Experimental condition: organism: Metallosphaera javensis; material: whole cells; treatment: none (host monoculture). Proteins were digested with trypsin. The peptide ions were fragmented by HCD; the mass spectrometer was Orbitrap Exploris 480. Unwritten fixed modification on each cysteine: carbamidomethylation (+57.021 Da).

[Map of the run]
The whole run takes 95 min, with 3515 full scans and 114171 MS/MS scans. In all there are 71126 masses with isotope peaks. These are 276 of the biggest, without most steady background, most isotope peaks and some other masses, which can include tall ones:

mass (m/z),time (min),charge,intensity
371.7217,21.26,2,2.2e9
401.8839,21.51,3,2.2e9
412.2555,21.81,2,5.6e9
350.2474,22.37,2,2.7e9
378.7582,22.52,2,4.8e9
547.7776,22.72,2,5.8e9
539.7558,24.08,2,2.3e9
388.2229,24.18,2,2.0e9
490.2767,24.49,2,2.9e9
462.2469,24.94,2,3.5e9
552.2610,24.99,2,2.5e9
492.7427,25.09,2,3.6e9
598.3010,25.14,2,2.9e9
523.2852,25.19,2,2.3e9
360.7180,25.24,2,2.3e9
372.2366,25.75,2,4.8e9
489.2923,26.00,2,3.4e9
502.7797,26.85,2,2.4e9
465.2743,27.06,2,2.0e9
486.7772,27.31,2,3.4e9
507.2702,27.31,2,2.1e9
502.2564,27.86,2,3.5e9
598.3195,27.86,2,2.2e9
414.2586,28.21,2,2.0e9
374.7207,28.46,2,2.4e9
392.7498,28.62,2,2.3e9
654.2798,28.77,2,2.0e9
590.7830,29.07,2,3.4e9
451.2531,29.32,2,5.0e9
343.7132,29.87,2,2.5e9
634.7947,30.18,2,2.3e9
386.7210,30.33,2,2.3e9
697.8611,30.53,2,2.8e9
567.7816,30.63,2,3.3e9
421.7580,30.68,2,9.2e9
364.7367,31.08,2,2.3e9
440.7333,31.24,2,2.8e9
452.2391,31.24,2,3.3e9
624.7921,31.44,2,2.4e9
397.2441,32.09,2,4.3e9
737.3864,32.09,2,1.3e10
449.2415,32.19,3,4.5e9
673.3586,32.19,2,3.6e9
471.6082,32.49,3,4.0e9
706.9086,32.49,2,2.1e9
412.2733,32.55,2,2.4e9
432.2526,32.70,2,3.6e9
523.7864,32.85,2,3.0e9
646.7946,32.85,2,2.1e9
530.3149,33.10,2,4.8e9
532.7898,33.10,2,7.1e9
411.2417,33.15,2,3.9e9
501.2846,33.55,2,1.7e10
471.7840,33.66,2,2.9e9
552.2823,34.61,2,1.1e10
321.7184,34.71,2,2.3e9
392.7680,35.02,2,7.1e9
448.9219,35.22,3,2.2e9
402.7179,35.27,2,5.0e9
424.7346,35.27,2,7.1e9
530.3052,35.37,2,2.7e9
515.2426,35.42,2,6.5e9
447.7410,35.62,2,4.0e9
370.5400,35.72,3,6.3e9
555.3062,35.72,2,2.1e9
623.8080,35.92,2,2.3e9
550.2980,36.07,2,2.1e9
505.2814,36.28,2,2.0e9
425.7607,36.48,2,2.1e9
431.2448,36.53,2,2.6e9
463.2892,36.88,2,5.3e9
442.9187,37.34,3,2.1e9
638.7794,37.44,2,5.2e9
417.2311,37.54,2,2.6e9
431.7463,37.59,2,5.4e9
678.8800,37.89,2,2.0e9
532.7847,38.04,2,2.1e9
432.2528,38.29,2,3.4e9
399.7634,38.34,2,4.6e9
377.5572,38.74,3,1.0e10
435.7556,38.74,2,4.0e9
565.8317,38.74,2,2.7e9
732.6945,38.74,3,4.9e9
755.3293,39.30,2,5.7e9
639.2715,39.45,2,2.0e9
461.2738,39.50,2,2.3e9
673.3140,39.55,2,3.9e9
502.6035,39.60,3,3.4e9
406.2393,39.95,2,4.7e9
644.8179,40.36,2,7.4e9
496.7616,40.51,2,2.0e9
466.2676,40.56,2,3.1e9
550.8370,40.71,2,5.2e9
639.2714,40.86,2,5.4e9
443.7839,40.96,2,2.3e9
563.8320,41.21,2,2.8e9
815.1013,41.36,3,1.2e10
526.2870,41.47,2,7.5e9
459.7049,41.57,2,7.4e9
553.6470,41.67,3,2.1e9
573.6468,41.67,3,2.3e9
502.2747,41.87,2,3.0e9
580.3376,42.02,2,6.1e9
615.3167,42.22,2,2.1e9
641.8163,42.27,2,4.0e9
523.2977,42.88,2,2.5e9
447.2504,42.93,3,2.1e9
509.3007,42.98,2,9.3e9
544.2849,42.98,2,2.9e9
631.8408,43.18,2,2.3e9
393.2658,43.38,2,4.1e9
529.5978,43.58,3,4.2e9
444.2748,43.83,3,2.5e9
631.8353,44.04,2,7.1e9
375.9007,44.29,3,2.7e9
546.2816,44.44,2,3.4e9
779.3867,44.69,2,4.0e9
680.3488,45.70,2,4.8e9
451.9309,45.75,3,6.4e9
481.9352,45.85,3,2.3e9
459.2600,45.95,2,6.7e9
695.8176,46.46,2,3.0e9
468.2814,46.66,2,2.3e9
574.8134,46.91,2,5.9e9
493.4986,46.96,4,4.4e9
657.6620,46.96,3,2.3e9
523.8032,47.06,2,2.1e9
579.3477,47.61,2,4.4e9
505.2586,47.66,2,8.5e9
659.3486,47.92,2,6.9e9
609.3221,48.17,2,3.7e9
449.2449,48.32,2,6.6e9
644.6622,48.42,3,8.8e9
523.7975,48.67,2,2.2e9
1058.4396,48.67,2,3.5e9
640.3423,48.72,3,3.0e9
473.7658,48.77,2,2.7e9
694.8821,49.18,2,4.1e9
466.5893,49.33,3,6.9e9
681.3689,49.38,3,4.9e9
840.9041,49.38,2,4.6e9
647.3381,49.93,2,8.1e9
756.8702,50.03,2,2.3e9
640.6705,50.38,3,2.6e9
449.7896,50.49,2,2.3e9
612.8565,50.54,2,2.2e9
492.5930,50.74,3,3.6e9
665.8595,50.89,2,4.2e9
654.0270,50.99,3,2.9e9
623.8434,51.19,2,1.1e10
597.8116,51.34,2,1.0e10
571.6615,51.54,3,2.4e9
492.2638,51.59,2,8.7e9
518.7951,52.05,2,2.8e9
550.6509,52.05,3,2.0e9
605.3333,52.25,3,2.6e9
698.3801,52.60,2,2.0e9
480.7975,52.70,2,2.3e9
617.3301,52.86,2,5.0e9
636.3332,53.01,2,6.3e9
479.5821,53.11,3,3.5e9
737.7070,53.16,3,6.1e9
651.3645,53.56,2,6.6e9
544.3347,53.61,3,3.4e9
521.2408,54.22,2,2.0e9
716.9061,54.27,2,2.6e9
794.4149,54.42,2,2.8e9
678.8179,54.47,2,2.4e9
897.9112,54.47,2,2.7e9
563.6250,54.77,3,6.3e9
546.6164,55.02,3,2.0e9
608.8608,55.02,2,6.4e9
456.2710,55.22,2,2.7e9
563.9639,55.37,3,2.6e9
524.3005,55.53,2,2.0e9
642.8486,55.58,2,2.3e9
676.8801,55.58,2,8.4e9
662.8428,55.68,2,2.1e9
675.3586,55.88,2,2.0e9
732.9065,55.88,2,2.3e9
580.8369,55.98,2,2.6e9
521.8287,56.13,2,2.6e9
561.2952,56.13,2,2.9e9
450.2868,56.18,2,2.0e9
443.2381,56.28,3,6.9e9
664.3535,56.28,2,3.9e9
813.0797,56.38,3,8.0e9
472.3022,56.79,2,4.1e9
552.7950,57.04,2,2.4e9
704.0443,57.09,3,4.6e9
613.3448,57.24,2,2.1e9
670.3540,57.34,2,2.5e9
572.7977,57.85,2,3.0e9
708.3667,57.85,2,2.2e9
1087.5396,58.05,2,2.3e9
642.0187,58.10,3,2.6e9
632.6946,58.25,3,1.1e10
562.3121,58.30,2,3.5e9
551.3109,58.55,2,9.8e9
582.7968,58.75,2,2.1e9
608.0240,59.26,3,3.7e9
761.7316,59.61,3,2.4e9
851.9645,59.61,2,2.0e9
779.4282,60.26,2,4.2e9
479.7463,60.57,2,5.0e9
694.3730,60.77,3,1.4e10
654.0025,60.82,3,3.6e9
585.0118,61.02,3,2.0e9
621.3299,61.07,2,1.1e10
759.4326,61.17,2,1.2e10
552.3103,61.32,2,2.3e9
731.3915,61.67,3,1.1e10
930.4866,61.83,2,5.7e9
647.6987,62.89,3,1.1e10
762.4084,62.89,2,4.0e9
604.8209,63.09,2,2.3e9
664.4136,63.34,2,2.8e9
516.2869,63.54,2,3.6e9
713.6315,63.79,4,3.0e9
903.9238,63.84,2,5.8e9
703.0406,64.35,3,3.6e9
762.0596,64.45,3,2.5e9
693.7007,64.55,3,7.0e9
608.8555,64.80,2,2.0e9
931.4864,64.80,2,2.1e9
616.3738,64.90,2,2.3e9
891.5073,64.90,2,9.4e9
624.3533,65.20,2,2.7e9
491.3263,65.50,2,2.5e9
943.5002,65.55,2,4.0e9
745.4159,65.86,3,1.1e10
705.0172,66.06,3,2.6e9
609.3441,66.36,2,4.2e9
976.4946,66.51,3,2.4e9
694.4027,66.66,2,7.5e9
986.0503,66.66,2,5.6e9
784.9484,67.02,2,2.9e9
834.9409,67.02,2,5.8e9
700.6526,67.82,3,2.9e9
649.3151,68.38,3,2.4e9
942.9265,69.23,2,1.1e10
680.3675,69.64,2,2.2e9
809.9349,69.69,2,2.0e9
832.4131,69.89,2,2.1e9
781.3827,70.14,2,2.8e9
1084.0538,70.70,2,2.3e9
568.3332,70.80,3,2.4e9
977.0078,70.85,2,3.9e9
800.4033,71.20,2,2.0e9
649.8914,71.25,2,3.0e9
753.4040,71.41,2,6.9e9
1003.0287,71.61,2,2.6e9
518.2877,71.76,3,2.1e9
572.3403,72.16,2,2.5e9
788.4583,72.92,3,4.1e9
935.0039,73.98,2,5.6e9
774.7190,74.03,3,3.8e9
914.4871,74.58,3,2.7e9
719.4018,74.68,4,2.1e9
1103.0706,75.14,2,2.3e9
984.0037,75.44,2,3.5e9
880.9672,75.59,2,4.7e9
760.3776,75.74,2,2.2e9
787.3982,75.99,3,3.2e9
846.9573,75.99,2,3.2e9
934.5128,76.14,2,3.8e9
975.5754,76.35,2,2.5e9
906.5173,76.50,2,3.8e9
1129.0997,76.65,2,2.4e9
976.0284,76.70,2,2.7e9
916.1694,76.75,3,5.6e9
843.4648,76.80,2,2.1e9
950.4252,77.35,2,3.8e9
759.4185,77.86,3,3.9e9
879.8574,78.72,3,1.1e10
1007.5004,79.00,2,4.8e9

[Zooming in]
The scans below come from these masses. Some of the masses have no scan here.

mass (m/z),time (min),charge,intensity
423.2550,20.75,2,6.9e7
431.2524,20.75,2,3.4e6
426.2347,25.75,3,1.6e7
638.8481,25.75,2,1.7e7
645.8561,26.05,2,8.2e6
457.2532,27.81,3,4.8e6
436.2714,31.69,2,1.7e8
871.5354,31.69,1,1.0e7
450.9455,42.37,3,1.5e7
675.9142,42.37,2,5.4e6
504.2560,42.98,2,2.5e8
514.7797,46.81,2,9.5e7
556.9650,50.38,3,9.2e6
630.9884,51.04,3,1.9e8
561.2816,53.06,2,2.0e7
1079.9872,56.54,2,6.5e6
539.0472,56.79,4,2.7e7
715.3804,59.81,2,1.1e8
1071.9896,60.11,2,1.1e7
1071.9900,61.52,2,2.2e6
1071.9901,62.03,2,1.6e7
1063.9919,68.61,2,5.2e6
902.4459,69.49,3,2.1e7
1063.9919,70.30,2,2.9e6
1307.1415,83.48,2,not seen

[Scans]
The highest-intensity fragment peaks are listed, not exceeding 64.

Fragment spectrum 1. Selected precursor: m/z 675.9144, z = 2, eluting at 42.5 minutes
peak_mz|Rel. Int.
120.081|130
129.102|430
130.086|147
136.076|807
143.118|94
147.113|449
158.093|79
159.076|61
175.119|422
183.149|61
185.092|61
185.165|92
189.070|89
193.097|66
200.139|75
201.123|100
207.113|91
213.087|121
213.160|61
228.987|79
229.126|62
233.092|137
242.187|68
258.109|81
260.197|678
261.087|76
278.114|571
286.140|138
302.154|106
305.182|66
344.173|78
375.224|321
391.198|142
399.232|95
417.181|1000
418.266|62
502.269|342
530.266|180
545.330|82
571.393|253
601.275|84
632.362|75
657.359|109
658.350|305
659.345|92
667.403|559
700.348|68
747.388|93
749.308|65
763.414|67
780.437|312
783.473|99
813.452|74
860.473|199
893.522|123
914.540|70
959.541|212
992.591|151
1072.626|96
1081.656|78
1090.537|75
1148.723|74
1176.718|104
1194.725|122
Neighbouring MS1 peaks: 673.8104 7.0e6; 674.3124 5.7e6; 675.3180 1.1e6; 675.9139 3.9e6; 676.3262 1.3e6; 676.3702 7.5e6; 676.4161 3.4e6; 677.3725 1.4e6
ID: RIGIQPDIVIAR
Assignment confidence: 99%
Matched peaks:
y1	175.119
y5	571.393
y7	783.473
y11	1194.725
b7	780.437
b8	893.522
b9	992.591
b11	1176.718
y1-NH3	158.093
b7-NH3	763.414
a11	1148.723
prec-NH3^2+	667.403

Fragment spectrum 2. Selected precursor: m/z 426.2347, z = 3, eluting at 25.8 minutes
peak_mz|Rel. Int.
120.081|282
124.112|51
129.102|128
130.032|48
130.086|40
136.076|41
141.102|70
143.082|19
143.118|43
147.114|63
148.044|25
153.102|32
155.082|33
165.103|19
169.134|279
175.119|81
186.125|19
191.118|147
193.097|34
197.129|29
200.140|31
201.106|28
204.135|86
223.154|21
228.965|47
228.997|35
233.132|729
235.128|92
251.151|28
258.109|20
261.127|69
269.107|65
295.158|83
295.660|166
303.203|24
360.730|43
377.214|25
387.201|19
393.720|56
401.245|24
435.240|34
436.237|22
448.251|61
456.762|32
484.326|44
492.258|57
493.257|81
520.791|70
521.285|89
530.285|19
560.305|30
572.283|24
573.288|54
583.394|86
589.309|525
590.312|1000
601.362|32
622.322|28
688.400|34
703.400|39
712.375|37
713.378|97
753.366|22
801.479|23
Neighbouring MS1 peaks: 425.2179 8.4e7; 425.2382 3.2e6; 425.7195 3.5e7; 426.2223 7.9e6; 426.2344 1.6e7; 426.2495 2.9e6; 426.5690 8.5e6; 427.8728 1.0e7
ID: AFQELKEQVGK
Assignment confidence: 99%
Matched peaks:
y1	147.114
y2	204.135
y3	303.203
y5	560.305
y6	688.400
y7	801.479
y7^2+	401.245
y1-H2O	129.102
y1-NH3	130.086
y2-H2O	186.125
y8-H2O^2+	456.762
y9-H2O^2+	520.791
y9-NH3^2+	521.285
b2-H2O	201.106
a2	191.118
imm. F	120.081

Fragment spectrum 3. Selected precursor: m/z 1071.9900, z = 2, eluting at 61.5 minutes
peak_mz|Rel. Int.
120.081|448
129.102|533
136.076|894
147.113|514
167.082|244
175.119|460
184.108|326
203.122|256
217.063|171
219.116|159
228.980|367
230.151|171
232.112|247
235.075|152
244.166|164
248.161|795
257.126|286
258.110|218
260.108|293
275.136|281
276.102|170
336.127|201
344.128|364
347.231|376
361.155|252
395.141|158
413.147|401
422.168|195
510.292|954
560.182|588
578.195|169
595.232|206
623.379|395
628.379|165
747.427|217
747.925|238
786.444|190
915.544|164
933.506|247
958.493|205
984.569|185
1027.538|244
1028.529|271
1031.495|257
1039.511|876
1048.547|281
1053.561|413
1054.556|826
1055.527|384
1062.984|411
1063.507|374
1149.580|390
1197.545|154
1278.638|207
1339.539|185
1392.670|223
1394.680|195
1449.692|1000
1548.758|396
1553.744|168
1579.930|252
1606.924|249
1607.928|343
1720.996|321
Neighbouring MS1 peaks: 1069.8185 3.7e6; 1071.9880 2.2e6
ID: QMTSM[+15.9949]VGNETDFYLYVTK
Assignment confidence: 99%
Matched peaks:
y1	147.113
y2	248.161
y3	347.231
y4	510.292
y5	623.379
y6	786.444
y7	933.506
y8	1048.547
y9	1149.580
y10	1278.638
y11	1392.670
y12	1449.692
y13	1548.758
b2	260.108
b3	361.155
b5	595.232
y1-H2O	129.102
y2-H2O	230.151
y8-NH3	1031.495
b3-NH3	344.128
b5-NH3	578.195
b12-H2O	1339.539
a2	232.112
prec-H2O^2+	1062.984
internal SM[+15.9949]-H2O	217.063
internal SM[+15.9949]	235.075
imm. F	120.081
imm. Y	136.076

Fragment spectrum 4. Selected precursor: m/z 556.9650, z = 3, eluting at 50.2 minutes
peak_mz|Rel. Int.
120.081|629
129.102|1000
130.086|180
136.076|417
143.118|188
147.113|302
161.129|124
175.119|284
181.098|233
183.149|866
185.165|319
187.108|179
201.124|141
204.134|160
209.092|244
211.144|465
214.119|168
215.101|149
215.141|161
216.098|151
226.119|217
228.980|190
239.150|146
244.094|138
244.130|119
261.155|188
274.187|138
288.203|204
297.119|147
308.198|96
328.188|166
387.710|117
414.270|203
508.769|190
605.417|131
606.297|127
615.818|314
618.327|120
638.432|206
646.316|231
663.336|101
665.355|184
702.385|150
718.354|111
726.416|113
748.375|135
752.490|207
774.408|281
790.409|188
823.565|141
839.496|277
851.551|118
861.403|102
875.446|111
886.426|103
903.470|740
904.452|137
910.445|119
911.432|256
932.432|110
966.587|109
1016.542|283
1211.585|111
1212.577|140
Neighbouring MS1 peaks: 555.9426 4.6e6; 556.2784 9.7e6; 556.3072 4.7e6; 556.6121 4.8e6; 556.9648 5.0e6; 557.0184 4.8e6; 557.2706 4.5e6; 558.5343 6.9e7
ID: EPLVDVIEKNDEIR
Assignment confidence: 99%
Matched peaks:
y1	175.119
y2	288.203
y5	646.316
y6	774.408
y6^2+	387.710
y8	1016.542
y8^2+	508.769
y10^2+	615.818
y11^2+	665.355
y7-NH3	886.426
b2-H2O	209.092
internal LVD	328.188

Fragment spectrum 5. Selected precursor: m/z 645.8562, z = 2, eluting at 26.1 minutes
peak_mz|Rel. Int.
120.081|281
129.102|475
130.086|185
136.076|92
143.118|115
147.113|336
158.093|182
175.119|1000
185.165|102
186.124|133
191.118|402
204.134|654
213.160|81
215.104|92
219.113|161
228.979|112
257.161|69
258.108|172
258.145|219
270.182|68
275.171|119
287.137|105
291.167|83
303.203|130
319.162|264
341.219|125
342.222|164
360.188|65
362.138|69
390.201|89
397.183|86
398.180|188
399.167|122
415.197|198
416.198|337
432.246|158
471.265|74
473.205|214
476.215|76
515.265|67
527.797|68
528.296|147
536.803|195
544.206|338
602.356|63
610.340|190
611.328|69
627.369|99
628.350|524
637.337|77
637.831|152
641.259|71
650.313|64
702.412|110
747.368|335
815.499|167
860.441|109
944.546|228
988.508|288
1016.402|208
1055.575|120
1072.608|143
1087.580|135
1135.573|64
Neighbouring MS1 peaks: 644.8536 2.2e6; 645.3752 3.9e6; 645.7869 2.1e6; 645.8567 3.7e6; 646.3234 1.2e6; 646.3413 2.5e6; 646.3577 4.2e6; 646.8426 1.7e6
Compared with scan 2, this peptide measures about 14.02 Da heavier. Shared peaks include scan 2's y1, y2 and y3. Shifted by that mass: scan 2's y6 to 702.412, y7 to 815.499.
ID: AFQELK[+14.0157]EQVGK
Assignment confidence: 65%
Other candidates: AFQELKE[+14.0157]QVGK (20%)
Matched peaks, taking the likeliest candidate:
y1	147.113
y2	204.134
y3	303.203
y6	702.412
y7	815.499
y8	944.546
y9	1072.608
y9^2+	536.803
y10^2+	610.340
b2	219.113
b4	476.215
b7	860.441
b8	988.508
b9	1087.580
y1-H2O	129.102
y1-NH3	130.086
y2-H2O	186.124
y9-NH3	1055.575
y9-H2O^2+	527.797
y9-NH3^2+	528.296
a2	191.118
prec-NH3^2+	637.337
imm. F	120.081

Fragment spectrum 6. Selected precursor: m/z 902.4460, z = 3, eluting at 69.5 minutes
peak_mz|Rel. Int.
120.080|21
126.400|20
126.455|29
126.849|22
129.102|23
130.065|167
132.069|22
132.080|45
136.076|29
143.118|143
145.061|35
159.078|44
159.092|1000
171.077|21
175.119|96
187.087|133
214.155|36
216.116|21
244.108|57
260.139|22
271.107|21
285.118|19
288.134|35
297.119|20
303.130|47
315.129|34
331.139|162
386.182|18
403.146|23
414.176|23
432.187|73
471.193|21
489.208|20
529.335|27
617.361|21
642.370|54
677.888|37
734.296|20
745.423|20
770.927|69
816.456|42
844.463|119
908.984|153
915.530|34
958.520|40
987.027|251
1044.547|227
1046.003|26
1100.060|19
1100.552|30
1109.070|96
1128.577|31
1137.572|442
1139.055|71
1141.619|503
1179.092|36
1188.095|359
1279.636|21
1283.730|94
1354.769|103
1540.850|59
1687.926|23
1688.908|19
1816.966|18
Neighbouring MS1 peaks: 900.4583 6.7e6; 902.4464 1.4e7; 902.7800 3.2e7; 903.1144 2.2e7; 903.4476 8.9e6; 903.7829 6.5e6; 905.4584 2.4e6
ID: SGWTGEDGLEFWAKPEVAQSILER
Assignment confidence: 99%
Matched peaks:
y1	175.119
y5	617.361
y6	745.423
y7	816.456
y8	915.530
y10	1141.619
y16^2+	958.520
y17^2+	987.027
y18^2+	1044.547
y19^2+	1109.070
y20^2+	1137.572
y21^2+	1188.095
b2	145.061
b3	331.139
b4	432.187
b5	489.208
y19-H2O^2+	1100.060
y19-NH3^2+	1100.552
y20-H2O^2+	1128.577
y21-H2O^2+	1179.092
b4-H2O	414.176
internal TG	159.078
internal GW	244.108
internal WT-CO	260.139
internal WT	288.134
internal TGED	403.146
imm. F	120.080
imm. W	159.092

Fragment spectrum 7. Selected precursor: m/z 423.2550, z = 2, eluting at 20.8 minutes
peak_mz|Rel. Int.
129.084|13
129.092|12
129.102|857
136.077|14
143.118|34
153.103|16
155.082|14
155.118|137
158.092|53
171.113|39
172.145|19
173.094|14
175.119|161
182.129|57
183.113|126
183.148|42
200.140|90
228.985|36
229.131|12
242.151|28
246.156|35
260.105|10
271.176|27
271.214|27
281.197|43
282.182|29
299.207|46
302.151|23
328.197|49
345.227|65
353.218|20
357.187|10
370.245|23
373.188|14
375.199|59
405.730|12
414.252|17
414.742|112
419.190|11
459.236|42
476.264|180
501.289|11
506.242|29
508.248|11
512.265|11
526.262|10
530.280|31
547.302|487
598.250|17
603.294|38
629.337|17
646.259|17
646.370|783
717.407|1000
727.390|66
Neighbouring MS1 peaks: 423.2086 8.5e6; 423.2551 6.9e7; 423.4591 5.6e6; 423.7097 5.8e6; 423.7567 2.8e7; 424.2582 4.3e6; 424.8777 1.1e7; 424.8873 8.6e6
ID: KAVAMGLR
Assignment confidence: 99%
Matched peaks:
y1	175.119
y3	345.227
y4	476.264
y5	547.302
y6	646.370
y7	717.407
b2	200.140
b3	299.207
b4	370.245
b5	501.289
y1-NH3	158.092
y2-NH3	271.176
y3-NH3	328.197
y4-NH3	459.236
y5-NH3	530.280
b2-H2O	182.129
b2-NH3	183.113
b3-H2O	281.197
b3-NH3	282.182
b4-NH3	353.218
a2	172.145
a3	271.214
prec-H2O^2+	414.252
prec-NH3^2+	414.742
internal AV-CO	143.118
internal AV	171.113
internal AVA	242.151
internal AMG	260.105
internal VAM	302.151
internal AVAM	373.188

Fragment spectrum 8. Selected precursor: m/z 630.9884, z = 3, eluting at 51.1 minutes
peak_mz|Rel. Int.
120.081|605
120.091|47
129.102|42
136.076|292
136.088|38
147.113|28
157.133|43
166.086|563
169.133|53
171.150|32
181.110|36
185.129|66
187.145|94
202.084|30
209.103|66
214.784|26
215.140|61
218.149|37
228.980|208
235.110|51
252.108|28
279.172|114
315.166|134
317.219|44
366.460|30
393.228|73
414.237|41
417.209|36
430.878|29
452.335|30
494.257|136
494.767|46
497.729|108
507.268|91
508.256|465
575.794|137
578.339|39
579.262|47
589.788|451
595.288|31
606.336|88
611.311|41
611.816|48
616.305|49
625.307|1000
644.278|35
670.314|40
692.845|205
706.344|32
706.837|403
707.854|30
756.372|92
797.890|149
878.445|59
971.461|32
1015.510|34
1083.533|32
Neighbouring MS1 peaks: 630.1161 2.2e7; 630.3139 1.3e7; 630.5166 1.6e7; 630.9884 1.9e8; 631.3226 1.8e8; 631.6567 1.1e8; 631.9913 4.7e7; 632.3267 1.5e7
ID: ALAHNVGGTGHYAYVTLF
Assignment confidence: 99%
Matched peaks:
y1	166.086
y2	279.172
y13^2+	692.845
b2	185.129
b4	393.228
b5	507.268
b6	606.336
b10	878.445
b11	1015.510
b11^2+	508.256
b12^2+	589.788
b13^2+	625.307
b14^2+	706.837
b15^2+	756.372
b13-H2O^2+	616.305
b16-H2O^2+	797.890
a2	157.133
a6	578.339
internal AH-CO	181.110
internal TL-CO	187.145
internal AH	209.103
internal TL	215.140
internal HN	252.108
internal VGGT	315.166
imm. F	120.081
imm. Y	136.076

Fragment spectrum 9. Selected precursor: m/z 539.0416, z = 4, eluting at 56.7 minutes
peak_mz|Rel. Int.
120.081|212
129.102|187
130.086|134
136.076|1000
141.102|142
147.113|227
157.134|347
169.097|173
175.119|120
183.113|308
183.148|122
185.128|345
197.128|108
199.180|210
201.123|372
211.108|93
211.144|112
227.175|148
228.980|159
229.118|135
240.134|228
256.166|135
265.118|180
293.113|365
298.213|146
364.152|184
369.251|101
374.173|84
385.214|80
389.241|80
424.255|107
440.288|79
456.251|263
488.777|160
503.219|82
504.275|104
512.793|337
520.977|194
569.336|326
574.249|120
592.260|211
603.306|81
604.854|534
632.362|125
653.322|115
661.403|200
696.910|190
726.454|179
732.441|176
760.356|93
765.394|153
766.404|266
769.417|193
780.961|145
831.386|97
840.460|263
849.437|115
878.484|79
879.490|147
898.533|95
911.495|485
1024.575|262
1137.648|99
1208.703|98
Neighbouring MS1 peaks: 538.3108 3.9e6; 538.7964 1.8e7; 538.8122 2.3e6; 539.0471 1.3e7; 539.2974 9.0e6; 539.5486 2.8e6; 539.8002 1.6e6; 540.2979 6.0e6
ID: EVYEAPAALALIAAHKDLEK as its M+1 isotope
Assignment confidence: 90%
Matched peaks:
y1	147.113
y3	389.241
y5	632.362
y6	769.417
y6^2+	385.214
y7	840.460
y8	911.495
y8^2+	456.251
y9	1024.575
y9^2+	512.793
y10^2+	569.336
y11	1208.703
y11^2+	604.854
y12^2+	661.403
y13^2+	696.910
y14^2+	732.441
y15^2+	780.961
y15^3+	520.977
b2	229.118
b5	592.260
b7	760.356
b8	831.386
y1-H2O	129.102
y1-NH3	130.086
b2-H2O	211.108
b3-H2O	374.173
b4-H2O	503.219
b5-H2O	574.249
a2	201.123
internal AP-CO	141.102
internal AL-CO	157.134
internal AP	169.097
internal AL	185.128
internal LI-CO	199.180
internal LI	227.175
internal APA	240.134
internal AAL	256.166
internal YE-CO	265.118
internal YE	293.113
internal LAL	298.213
internal YEA	364.152
internal ALAL	369.251
internal PAALA	424.255
imm. Y	136.076

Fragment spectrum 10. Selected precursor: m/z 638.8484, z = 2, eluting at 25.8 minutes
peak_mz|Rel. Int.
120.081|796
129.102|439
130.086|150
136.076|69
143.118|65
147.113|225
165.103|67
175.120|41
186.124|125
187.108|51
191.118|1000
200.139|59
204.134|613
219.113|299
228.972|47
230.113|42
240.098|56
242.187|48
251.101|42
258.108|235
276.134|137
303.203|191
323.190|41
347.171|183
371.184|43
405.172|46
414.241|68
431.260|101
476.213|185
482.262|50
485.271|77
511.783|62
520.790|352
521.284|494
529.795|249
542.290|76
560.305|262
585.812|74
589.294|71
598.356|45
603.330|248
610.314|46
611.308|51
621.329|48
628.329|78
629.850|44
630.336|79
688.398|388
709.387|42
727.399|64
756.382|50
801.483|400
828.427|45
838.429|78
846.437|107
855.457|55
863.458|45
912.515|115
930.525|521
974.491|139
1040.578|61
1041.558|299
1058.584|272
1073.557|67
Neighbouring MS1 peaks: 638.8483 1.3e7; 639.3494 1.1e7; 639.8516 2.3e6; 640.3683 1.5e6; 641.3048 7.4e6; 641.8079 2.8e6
The same neutral mass as scan 2, in a different charge state and at about the same time. Recurring here: scan 2's y1, y2, y3, y5, y6 and y7.
ID: AFQELKEQVGK
Assignment confidence: 99%
Matched peaks:
y1	147.113
y2	204.134
y3	303.203
y4	431.260
y5	560.305
y6	688.398
y7	801.483
y8	930.525
y9	1058.584
y9^2+	529.795
y10^2+	603.330
b2	219.113
b3	347.171
b4	476.213
b5	589.294
b7	846.437
b8	974.491
b9	1073.557
y1-H2O	129.102
y1-NH3	130.086
y2-H2O	186.124
y2-NH3	187.108
y5-H2O	542.290
y8-H2O	912.515
y9-H2O	1040.578
y9-NH3	1041.558
y9-H2O^2+	520.790
y9-NH3^2+	521.284
b7-H2O	828.427
a2	191.118
prec-NH3^2+	630.336
internal QE-CO	230.113
internal QE-H2O	240.098
internal LK	242.187
internal QE	258.108
internal FQ	276.134
internal KEQV	485.271
imm. F	120.081

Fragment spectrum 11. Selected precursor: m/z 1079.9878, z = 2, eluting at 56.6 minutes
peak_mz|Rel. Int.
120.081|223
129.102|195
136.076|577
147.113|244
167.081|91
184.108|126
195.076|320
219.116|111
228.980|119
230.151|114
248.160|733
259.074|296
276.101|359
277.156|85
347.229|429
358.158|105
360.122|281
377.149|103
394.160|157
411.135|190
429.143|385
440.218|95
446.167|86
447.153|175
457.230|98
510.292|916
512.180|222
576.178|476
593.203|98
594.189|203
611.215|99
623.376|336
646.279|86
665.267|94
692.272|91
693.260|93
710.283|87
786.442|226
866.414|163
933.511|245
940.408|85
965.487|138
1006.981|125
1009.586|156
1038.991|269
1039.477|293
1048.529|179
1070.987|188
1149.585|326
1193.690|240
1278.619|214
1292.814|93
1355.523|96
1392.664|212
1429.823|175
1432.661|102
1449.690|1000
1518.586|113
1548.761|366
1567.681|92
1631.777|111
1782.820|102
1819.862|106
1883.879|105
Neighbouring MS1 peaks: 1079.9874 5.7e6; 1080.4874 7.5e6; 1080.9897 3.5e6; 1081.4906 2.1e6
Compared with scan 3, the neutral mass is about 16.00 Da heavier. Shared peaks include scan 3's y6, y7, y8, y9, y10, y11, y12 and y13. Moved by the same mass: that scan's b2 to 276.101, b3 to 377.149, b5 to 611.215.
ID: QM[+15.9949]TSM[+15.9949]VGNETDFYLYVTK
Assignment confidence: 99%
Matched peaks:
y1	147.113
y2	248.160
y3	347.229
y4	510.292
y5	623.376
y6	786.442
y7	933.511
y8	1048.529
y9	1149.585
y10	1278.619
y11	1392.664
y12	1449.690
y13	1548.761
y15	1782.820
y16	1883.879
b2	276.101
b3	377.149
b5	611.215
b6	710.283
y1-H2O	129.102
y2-H2O	230.151
y12-NH3	1432.661
b2-NH3	259.074
b3-NH3	360.122
b4-H2O	446.167
b4-NH3	447.153
b5-H2O	593.203
b5-NH3	594.189
b6-H2O	692.272
b6-NH3	693.260
b12-H2O	1355.523
b13-H2O	1518.586
prec-H2O^2+	1070.987
internal YL	277.156
internal YLY	440.218
imm. F	120.081
imm. Y	136.076
Probable second peptide in the scan: LAMEGQVHVIAGPLLEQAGPK, charge 2, m/z 1079.59; its peaks: b8 866.414, b9 965.487, y12 1193.690, y14 1429.823

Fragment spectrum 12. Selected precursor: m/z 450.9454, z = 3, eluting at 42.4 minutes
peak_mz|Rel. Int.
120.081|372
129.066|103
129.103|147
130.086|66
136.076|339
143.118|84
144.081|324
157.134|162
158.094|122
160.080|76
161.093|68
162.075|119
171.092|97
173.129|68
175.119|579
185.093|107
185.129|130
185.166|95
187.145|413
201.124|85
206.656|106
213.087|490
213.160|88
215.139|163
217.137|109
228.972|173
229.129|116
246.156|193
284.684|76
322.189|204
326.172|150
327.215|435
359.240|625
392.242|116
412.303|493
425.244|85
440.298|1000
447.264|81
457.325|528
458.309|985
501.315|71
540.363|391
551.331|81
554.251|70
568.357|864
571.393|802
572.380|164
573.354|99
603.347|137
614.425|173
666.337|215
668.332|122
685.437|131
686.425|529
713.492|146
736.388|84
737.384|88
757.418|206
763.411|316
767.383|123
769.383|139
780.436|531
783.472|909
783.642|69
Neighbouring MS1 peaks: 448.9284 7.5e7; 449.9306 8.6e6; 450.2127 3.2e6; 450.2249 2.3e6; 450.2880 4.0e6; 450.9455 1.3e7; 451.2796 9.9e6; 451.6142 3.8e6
The same neutral mass as scan 1, in a different charge state and at about the same time. The peaks in common include that scan's b7, y1, y5 and y7.
ID: RIGIQPDIVIAR
Assignment confidence: 99%
Matched peaks:
y1	175.119
y2	246.156
y3	359.240
y4	458.309
y5	571.393
y6	686.425
y7	783.472
y7^2+	392.242
b3	327.215
b4	440.298
b5	568.357
b5^2+	284.684
b7	780.436
b8^2+	447.264
y1-NH3	158.094
y2-NH3	229.129
b5-NH3	551.331
b7-NH3	763.411
a4	412.303
a5	540.363
internal IA-CO	157.134
internal PD-CO	185.093
internal IA	185.129
internal IV-CO	185.166
internal PD	213.087
internal IV	213.160
internal PDI	326.172

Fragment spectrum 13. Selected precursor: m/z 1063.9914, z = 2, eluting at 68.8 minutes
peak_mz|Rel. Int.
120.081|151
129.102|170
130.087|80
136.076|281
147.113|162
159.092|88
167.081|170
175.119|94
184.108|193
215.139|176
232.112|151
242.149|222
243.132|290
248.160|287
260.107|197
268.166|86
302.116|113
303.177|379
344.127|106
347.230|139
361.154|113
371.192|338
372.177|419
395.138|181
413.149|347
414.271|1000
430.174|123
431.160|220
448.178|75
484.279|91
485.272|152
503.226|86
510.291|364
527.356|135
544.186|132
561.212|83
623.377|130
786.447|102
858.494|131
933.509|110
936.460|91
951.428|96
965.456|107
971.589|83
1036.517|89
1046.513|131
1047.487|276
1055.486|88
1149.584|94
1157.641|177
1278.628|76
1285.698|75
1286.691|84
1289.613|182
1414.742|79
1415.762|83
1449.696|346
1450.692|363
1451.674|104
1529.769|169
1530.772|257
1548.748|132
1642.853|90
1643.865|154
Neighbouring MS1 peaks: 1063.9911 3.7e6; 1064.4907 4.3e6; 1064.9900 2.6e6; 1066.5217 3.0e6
Compared with scan 3, this peptide measures about 16.00 Da lighter. Recurring here: scan 3's y4, y5, y6, y7, y9, y10, y12 and y13.
ID: QMTSMVGNETDFYLYVTK
Assignment confidence: 99%
Matched peaks:
y1	147.113
y2	248.160
y3	347.230
y4	510.291
y5	623.377
y6	786.447
y7	933.509
y9	1149.584
y10	1278.628
y12	1449.696
y13	1548.748
b2	260.107
b3	361.154
y1-H2O	129.102
y1-NH3	130.087
b3-NH3	344.127
b4-H2O	430.174
b4-NH3	431.160
b5-H2O	561.212
a2	232.112
prec-NH3^2+	1055.486
imm. F	120.081
imm. Y	136.076
y12 iso1	1450.692

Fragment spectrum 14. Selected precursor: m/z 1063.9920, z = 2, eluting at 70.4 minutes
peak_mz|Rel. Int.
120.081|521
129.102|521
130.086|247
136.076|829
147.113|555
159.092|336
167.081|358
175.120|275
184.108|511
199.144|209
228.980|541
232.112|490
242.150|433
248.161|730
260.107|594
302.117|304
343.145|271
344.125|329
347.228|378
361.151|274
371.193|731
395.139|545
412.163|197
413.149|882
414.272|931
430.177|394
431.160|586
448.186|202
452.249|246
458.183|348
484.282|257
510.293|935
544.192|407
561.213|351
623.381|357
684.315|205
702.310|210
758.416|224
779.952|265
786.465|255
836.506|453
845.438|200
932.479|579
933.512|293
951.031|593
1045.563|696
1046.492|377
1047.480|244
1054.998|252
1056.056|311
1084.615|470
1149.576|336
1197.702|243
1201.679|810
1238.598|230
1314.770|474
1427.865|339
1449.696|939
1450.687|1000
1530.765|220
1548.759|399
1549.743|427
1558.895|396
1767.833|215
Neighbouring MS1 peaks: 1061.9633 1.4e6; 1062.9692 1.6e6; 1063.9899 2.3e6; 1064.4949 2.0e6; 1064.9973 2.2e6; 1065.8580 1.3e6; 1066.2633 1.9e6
Same precursor as scan 13, but 2 min later. Recurring here: that scan's y2, y3, y4, y5, y7, y9, y12 and y13.
ID: QMTSMVGNETDFYLYVTK
Assignment confidence: 99%
Matched peaks:
y1	147.113
y2	248.161
y3	347.228
y4	510.293
y5	623.381
y7	933.512
y9	1149.576
y12	1449.696
y13	1548.759
b2	260.107
b3	361.151
b4	448.186
y1-H2O	129.102
y1-NH3	130.086
y13-H2O	1530.765
b3-H2O	343.145
b3-NH3	344.125
b4-H2O	430.177
b4-NH3	431.160
b5-H2O	561.213
a2	232.112
prec-H2O^2+	1054.998
imm. F	120.081
imm. Y	136.076

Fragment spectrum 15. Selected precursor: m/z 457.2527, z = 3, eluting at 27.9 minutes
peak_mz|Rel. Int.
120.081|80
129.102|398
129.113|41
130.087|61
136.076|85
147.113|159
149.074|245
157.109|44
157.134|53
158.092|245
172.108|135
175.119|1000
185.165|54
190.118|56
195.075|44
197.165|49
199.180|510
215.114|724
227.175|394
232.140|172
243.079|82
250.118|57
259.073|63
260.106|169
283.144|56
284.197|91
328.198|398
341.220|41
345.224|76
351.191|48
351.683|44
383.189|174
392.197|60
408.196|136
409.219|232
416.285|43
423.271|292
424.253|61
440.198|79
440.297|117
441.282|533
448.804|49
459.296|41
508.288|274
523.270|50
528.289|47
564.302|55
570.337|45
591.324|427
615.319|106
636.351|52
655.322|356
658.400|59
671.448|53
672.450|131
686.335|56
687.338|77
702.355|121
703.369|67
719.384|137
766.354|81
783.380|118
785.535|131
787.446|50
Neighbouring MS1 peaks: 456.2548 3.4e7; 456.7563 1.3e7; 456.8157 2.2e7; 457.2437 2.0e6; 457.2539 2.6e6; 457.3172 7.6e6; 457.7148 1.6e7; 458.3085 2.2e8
ID: GKEGEVLSPLQGR
Assignment confidence: 40%
Other candidates: something unlisted (60%)
Matched peaks:
y1	175.119
y2	232.140
y5	570.337
y10^2+	528.289
y1-H2O	157.109
y1-NH3	158.092
y2-NH3	215.114
b8-NH3	783.380
b8-NH3^2+	392.197
imm. R	129.113

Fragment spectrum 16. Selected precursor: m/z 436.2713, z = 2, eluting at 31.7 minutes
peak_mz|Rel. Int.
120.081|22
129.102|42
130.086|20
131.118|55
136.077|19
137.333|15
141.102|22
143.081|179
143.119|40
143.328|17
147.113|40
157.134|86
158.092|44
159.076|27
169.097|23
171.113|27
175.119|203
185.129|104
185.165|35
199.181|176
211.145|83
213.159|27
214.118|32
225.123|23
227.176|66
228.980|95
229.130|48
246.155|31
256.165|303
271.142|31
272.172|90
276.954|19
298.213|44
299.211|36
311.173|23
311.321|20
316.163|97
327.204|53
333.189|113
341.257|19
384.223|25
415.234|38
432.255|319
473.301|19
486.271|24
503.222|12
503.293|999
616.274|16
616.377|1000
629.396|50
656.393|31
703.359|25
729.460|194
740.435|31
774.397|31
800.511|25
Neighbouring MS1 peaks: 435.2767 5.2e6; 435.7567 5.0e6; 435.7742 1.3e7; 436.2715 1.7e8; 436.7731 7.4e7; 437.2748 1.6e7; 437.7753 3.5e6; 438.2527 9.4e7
ID: AAILAVSAR
Assignment confidence: 99%
Matched peaks:
y1	175.119
y2	246.155
y3	333.189
y4	432.255
y5	503.293
y6	616.377
y7	729.460
b2	143.081
b3	256.165
y1-NH3	158.092
y2-NH3	229.130
y3-NH3	316.163
y4-NH3	415.234
y5-NH3	486.271
internal AV-CO	143.119
internal AI-CO	157.134
internal SA	159.076
internal AV	171.113
internal AI	185.129
internal IL-CO	199.181
internal IL	227.176
internal AIL	298.213

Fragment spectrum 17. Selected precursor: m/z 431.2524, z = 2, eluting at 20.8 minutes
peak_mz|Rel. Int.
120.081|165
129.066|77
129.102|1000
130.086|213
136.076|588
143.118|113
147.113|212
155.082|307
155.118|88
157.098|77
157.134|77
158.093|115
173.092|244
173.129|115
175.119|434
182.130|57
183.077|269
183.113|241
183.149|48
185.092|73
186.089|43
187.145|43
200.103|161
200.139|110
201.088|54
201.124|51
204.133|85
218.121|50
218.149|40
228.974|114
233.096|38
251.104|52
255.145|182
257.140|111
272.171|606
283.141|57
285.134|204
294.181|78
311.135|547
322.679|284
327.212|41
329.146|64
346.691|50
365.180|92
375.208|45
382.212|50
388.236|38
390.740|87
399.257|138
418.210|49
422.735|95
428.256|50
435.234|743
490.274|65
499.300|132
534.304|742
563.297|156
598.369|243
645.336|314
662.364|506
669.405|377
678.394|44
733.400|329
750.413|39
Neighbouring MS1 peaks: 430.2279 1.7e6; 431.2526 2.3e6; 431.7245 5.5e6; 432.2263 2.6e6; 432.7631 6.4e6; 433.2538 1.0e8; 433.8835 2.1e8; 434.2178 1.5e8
Against scan 7, the neutral mass is about 15.99 Da heavier. Shared peaks include scan 7's b2 and y1. Moved by the same mass: scan 7's y5 to 563.297, y6 to 662.364, y7 to 733.400.
ID: KAVAM[+15.9949]GLR
Assignment confidence: 99%
Matched peaks:
y1	175.119
y5	563.297
y6	662.364
y7	733.400
b2	200.139
y1-NH3	158.093
y3-H2O	327.212
y5-CH4SO	499.300
y6-CH4SO	598.369
y6-NH3	645.336
y7-CH4SO	669.405
b2-H2O	182.130
b2-NH3	183.113
prec-NH3^2+	422.735

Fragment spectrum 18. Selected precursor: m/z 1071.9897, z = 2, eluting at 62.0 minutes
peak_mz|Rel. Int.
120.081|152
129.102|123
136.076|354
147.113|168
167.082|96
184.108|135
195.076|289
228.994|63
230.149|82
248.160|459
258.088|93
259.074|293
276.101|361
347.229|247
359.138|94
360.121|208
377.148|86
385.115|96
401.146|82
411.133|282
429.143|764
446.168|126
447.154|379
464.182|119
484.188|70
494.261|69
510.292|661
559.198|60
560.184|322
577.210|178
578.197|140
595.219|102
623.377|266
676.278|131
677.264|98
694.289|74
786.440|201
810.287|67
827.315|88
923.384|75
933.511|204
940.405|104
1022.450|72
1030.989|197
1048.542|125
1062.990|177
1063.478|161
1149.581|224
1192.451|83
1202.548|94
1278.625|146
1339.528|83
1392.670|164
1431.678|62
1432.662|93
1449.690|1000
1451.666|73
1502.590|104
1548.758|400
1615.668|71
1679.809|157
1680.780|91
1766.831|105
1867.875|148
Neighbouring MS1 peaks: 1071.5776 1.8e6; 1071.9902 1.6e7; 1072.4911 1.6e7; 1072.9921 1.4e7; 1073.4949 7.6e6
The same precursor as scan 3 and at about the same time. A modification may sit on another residue here, which would move the fragments between the two sites. The peaks in common include that scan's y6, y7, y8, y9, y10, y11, y12 and y13.
ID: QM[+15.9949]TSMVGNETDFYLYVTK
Assignment confidence: 99%
Matched peaks:
y1	147.113
y2	248.160
y3	347.229
y4	510.292
y5	623.377
y6	786.440
y7	933.511
y8	1048.542
y9	1149.581
y10	1278.625
y11	1392.670
y12	1449.690
y13	1548.758
y14	1679.809
y15	1766.831
y16	1867.875
b2	276.101
b3	377.148
b4	464.182
b5	595.219
b6	694.289
y1-H2O	129.102
y2-H2O	230.149
y12-H2O	1431.678
y12-NH3	1432.662
b2-H2O	258.088
b2-NH3	259.074
b3-H2O	359.138
b3-NH3	360.121
b4-H2O	446.168
b4-NH3	447.154
b5-H2O	577.210
b5-NH3	578.197
b6-H2O	676.278
b6-NH3	677.264
b11-H2O	1192.451
b12-H2O	1339.528
b13-H2O	1502.590
b14-H2O	1615.668
prec-H2O^2+	1062.990
prec-NH3^2+	1063.478
imm. F	120.081
imm. Y	136.076

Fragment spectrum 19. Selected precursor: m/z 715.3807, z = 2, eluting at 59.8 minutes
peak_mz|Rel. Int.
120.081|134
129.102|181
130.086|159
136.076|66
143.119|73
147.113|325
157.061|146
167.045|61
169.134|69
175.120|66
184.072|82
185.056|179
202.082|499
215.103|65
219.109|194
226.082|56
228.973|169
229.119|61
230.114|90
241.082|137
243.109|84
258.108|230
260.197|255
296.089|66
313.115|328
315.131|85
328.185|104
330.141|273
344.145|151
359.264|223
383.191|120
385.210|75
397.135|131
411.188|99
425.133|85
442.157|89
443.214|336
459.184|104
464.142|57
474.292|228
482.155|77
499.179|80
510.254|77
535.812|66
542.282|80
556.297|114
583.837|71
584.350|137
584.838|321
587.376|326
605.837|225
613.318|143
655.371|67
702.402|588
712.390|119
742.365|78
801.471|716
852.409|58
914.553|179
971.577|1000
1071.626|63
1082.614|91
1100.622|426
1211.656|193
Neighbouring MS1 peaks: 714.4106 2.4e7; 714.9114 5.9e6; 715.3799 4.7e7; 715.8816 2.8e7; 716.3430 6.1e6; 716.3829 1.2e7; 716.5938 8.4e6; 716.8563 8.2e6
ID: SNQEGLVDLN[+0.9840]VLK
Assignment confidence: 99%
Matched peaks:
y1	147.113
y2	260.197
y3	359.264
y4	474.292
y5	587.376
y6	702.402
y7	801.471
y8	914.553
y9	971.577
y10	1100.622
b2	202.082
b3	330.141
b4	459.184
y1-H2O	129.102
y1-NH3	130.086
y10-H2O	1082.614
y11-NH3	1211.656
y11-H2O^2+	605.837
b2-H2O	184.072
b2-NH3	185.056
b3-NH3	313.115
b4-NH3	442.157
b5-NH3	499.179
internal VD	215.103
internal DL	229.119
internal QE-CO	230.114
internal NQ	243.109
internal QE	258.108
internal QEG	315.131
internal LVD	328.185
internal DLN[+0.9840]	344.145
internal GLVD	385.210
internal VDLN[+0.9840]	443.214

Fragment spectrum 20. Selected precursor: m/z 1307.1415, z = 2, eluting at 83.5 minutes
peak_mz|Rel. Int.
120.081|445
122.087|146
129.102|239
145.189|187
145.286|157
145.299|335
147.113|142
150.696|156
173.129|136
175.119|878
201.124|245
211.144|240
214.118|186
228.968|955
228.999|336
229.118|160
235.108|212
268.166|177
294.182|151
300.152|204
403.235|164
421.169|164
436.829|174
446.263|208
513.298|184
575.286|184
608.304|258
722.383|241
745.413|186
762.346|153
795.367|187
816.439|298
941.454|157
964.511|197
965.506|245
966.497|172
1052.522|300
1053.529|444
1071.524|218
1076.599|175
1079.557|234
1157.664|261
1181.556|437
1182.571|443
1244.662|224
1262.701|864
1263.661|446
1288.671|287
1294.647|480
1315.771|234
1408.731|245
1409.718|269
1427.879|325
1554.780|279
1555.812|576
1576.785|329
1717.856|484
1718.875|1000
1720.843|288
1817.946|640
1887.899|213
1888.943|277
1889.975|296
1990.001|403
ID: no confident match

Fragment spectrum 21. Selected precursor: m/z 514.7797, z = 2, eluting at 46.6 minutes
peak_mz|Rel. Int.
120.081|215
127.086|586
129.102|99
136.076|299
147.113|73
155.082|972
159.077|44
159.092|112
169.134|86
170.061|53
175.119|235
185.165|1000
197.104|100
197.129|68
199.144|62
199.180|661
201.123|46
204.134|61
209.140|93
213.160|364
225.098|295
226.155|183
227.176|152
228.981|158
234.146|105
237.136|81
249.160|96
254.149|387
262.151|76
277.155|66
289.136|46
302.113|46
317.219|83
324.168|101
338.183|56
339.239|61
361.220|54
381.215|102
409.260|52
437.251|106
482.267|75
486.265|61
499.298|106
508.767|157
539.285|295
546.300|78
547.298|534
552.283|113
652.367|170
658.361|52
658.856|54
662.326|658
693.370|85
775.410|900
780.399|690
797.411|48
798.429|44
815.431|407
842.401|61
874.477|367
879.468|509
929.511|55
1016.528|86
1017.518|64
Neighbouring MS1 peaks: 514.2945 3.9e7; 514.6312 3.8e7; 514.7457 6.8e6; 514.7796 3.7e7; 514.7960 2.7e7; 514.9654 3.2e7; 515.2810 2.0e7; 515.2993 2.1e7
ID: GPVIDWVSR
Assignment confidence: 99%
Matched peaks:
y1	175.119
y2	262.151
y3	361.220
y4	547.298
y5	662.326
y6	775.410
y7	874.477
y8^2+	486.265
b2	155.082
b3	254.149
a2	127.086
a3	226.155
imm. W	159.092
Probable second peptide in the scan: VIYLGTFSK, charge 2, m/z 514.29; its peaks: y1 147.113, b2 213.160, y2 234.146, y3 381.215, y5 539.285, y6 652.367, y7 815.431

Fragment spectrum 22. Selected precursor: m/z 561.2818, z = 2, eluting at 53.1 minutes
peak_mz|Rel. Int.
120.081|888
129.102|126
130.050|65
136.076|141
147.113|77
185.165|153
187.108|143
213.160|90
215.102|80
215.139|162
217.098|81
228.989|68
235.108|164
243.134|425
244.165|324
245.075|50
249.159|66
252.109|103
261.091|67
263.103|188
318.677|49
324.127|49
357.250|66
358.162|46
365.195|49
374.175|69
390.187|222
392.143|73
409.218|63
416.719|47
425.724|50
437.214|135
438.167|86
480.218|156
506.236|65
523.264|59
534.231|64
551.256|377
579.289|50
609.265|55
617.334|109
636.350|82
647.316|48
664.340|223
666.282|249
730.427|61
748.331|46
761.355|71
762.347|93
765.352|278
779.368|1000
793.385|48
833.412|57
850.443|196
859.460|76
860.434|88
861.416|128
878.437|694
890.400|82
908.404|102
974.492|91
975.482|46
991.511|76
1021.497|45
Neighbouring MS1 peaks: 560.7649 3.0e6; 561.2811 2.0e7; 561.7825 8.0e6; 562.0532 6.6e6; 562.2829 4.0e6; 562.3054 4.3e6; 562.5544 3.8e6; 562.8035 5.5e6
ID: FDEIMELPK
Assignment confidence: 99%
Matched peaks:
y1	147.113
y2	244.165
y3	357.250
y5	617.334
y7	859.460
y8	974.492
b2	263.103
b3	392.143
y1-H2O	129.102
a2	235.108
internal DEI	358.162
internal EIM	374.175
imm. F	120.081

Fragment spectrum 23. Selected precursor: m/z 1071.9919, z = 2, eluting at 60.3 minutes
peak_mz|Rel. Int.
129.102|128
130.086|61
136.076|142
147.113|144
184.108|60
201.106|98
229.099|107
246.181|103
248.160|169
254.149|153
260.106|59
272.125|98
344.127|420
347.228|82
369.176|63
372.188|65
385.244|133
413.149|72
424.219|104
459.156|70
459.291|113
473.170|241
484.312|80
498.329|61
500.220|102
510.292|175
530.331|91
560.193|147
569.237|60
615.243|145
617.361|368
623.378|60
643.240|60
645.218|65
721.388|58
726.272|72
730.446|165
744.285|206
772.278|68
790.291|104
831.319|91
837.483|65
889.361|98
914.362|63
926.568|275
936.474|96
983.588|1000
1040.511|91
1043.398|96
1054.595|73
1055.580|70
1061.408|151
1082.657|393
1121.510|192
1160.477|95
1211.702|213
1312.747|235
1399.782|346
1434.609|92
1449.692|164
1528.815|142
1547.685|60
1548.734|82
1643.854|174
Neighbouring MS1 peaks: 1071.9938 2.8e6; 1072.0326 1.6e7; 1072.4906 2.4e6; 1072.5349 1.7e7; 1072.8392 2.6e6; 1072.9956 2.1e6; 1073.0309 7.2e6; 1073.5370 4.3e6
Same precursor as scan 3. Recurring here: scan 3's b2, y1, y2, y3, y4, y5 and y12.
ID: QMTSM[+15.9949]VGNETDFYLYVTK
Assignment confidence: 90%
Matched peaks:
y1	147.113
y2	248.160
y3	347.228
y4	510.292
y5	623.378
y12	1449.692
b2	260.106
y1-H2O	129.102
y1-NH3	130.086
b3-NH3	344.127
imm. Y	136.076

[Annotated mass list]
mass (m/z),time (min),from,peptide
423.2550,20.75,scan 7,KAVAMGLR
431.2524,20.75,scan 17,KAVAM[+15.9949]GLR
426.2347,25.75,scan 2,AFQELKEQVGK
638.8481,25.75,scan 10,AFQELKEQVGK
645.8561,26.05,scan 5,AFQELK[+14.0157]EQVGK (site uncertain)
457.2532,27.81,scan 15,GKEGEVLSPLQGR (only a guess)
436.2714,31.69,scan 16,AAILAVSAR
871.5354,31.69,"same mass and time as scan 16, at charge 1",AAILAVSAR
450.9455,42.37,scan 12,RIGIQPDIVIAR
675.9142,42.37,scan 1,RIGIQPDIVIAR
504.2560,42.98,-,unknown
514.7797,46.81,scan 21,GPVIDWVSR
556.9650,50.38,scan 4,EPLVDVIEKNDEIR
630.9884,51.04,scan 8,ALAHNVGGTGHYAYVTLF
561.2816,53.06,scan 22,FDEIMELPK
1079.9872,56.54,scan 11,QM[+15.9949]TSM[+15.9949]VGNETDFYLYVTK
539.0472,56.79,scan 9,EVYEAPAALALIAAHKDLEK as its M+1 isotope
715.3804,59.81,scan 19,SNQEGLVDLN[+0.9840]VLK
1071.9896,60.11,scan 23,QMTSM[+15.9949]VGNETDFYLYVTK
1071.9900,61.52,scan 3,QMTSM[+15.9949]VGNETDFYLYVTK
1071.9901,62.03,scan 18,QM[+15.9949]TSMVGNETDFYLYVTK
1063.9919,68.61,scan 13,QMTSMVGNETDFYLYVTK
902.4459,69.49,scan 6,SGWTGEDGLEFWAKPEVAQSILER
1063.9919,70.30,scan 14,QMTSMVGNETDFYLYVTK
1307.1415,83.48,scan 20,unknown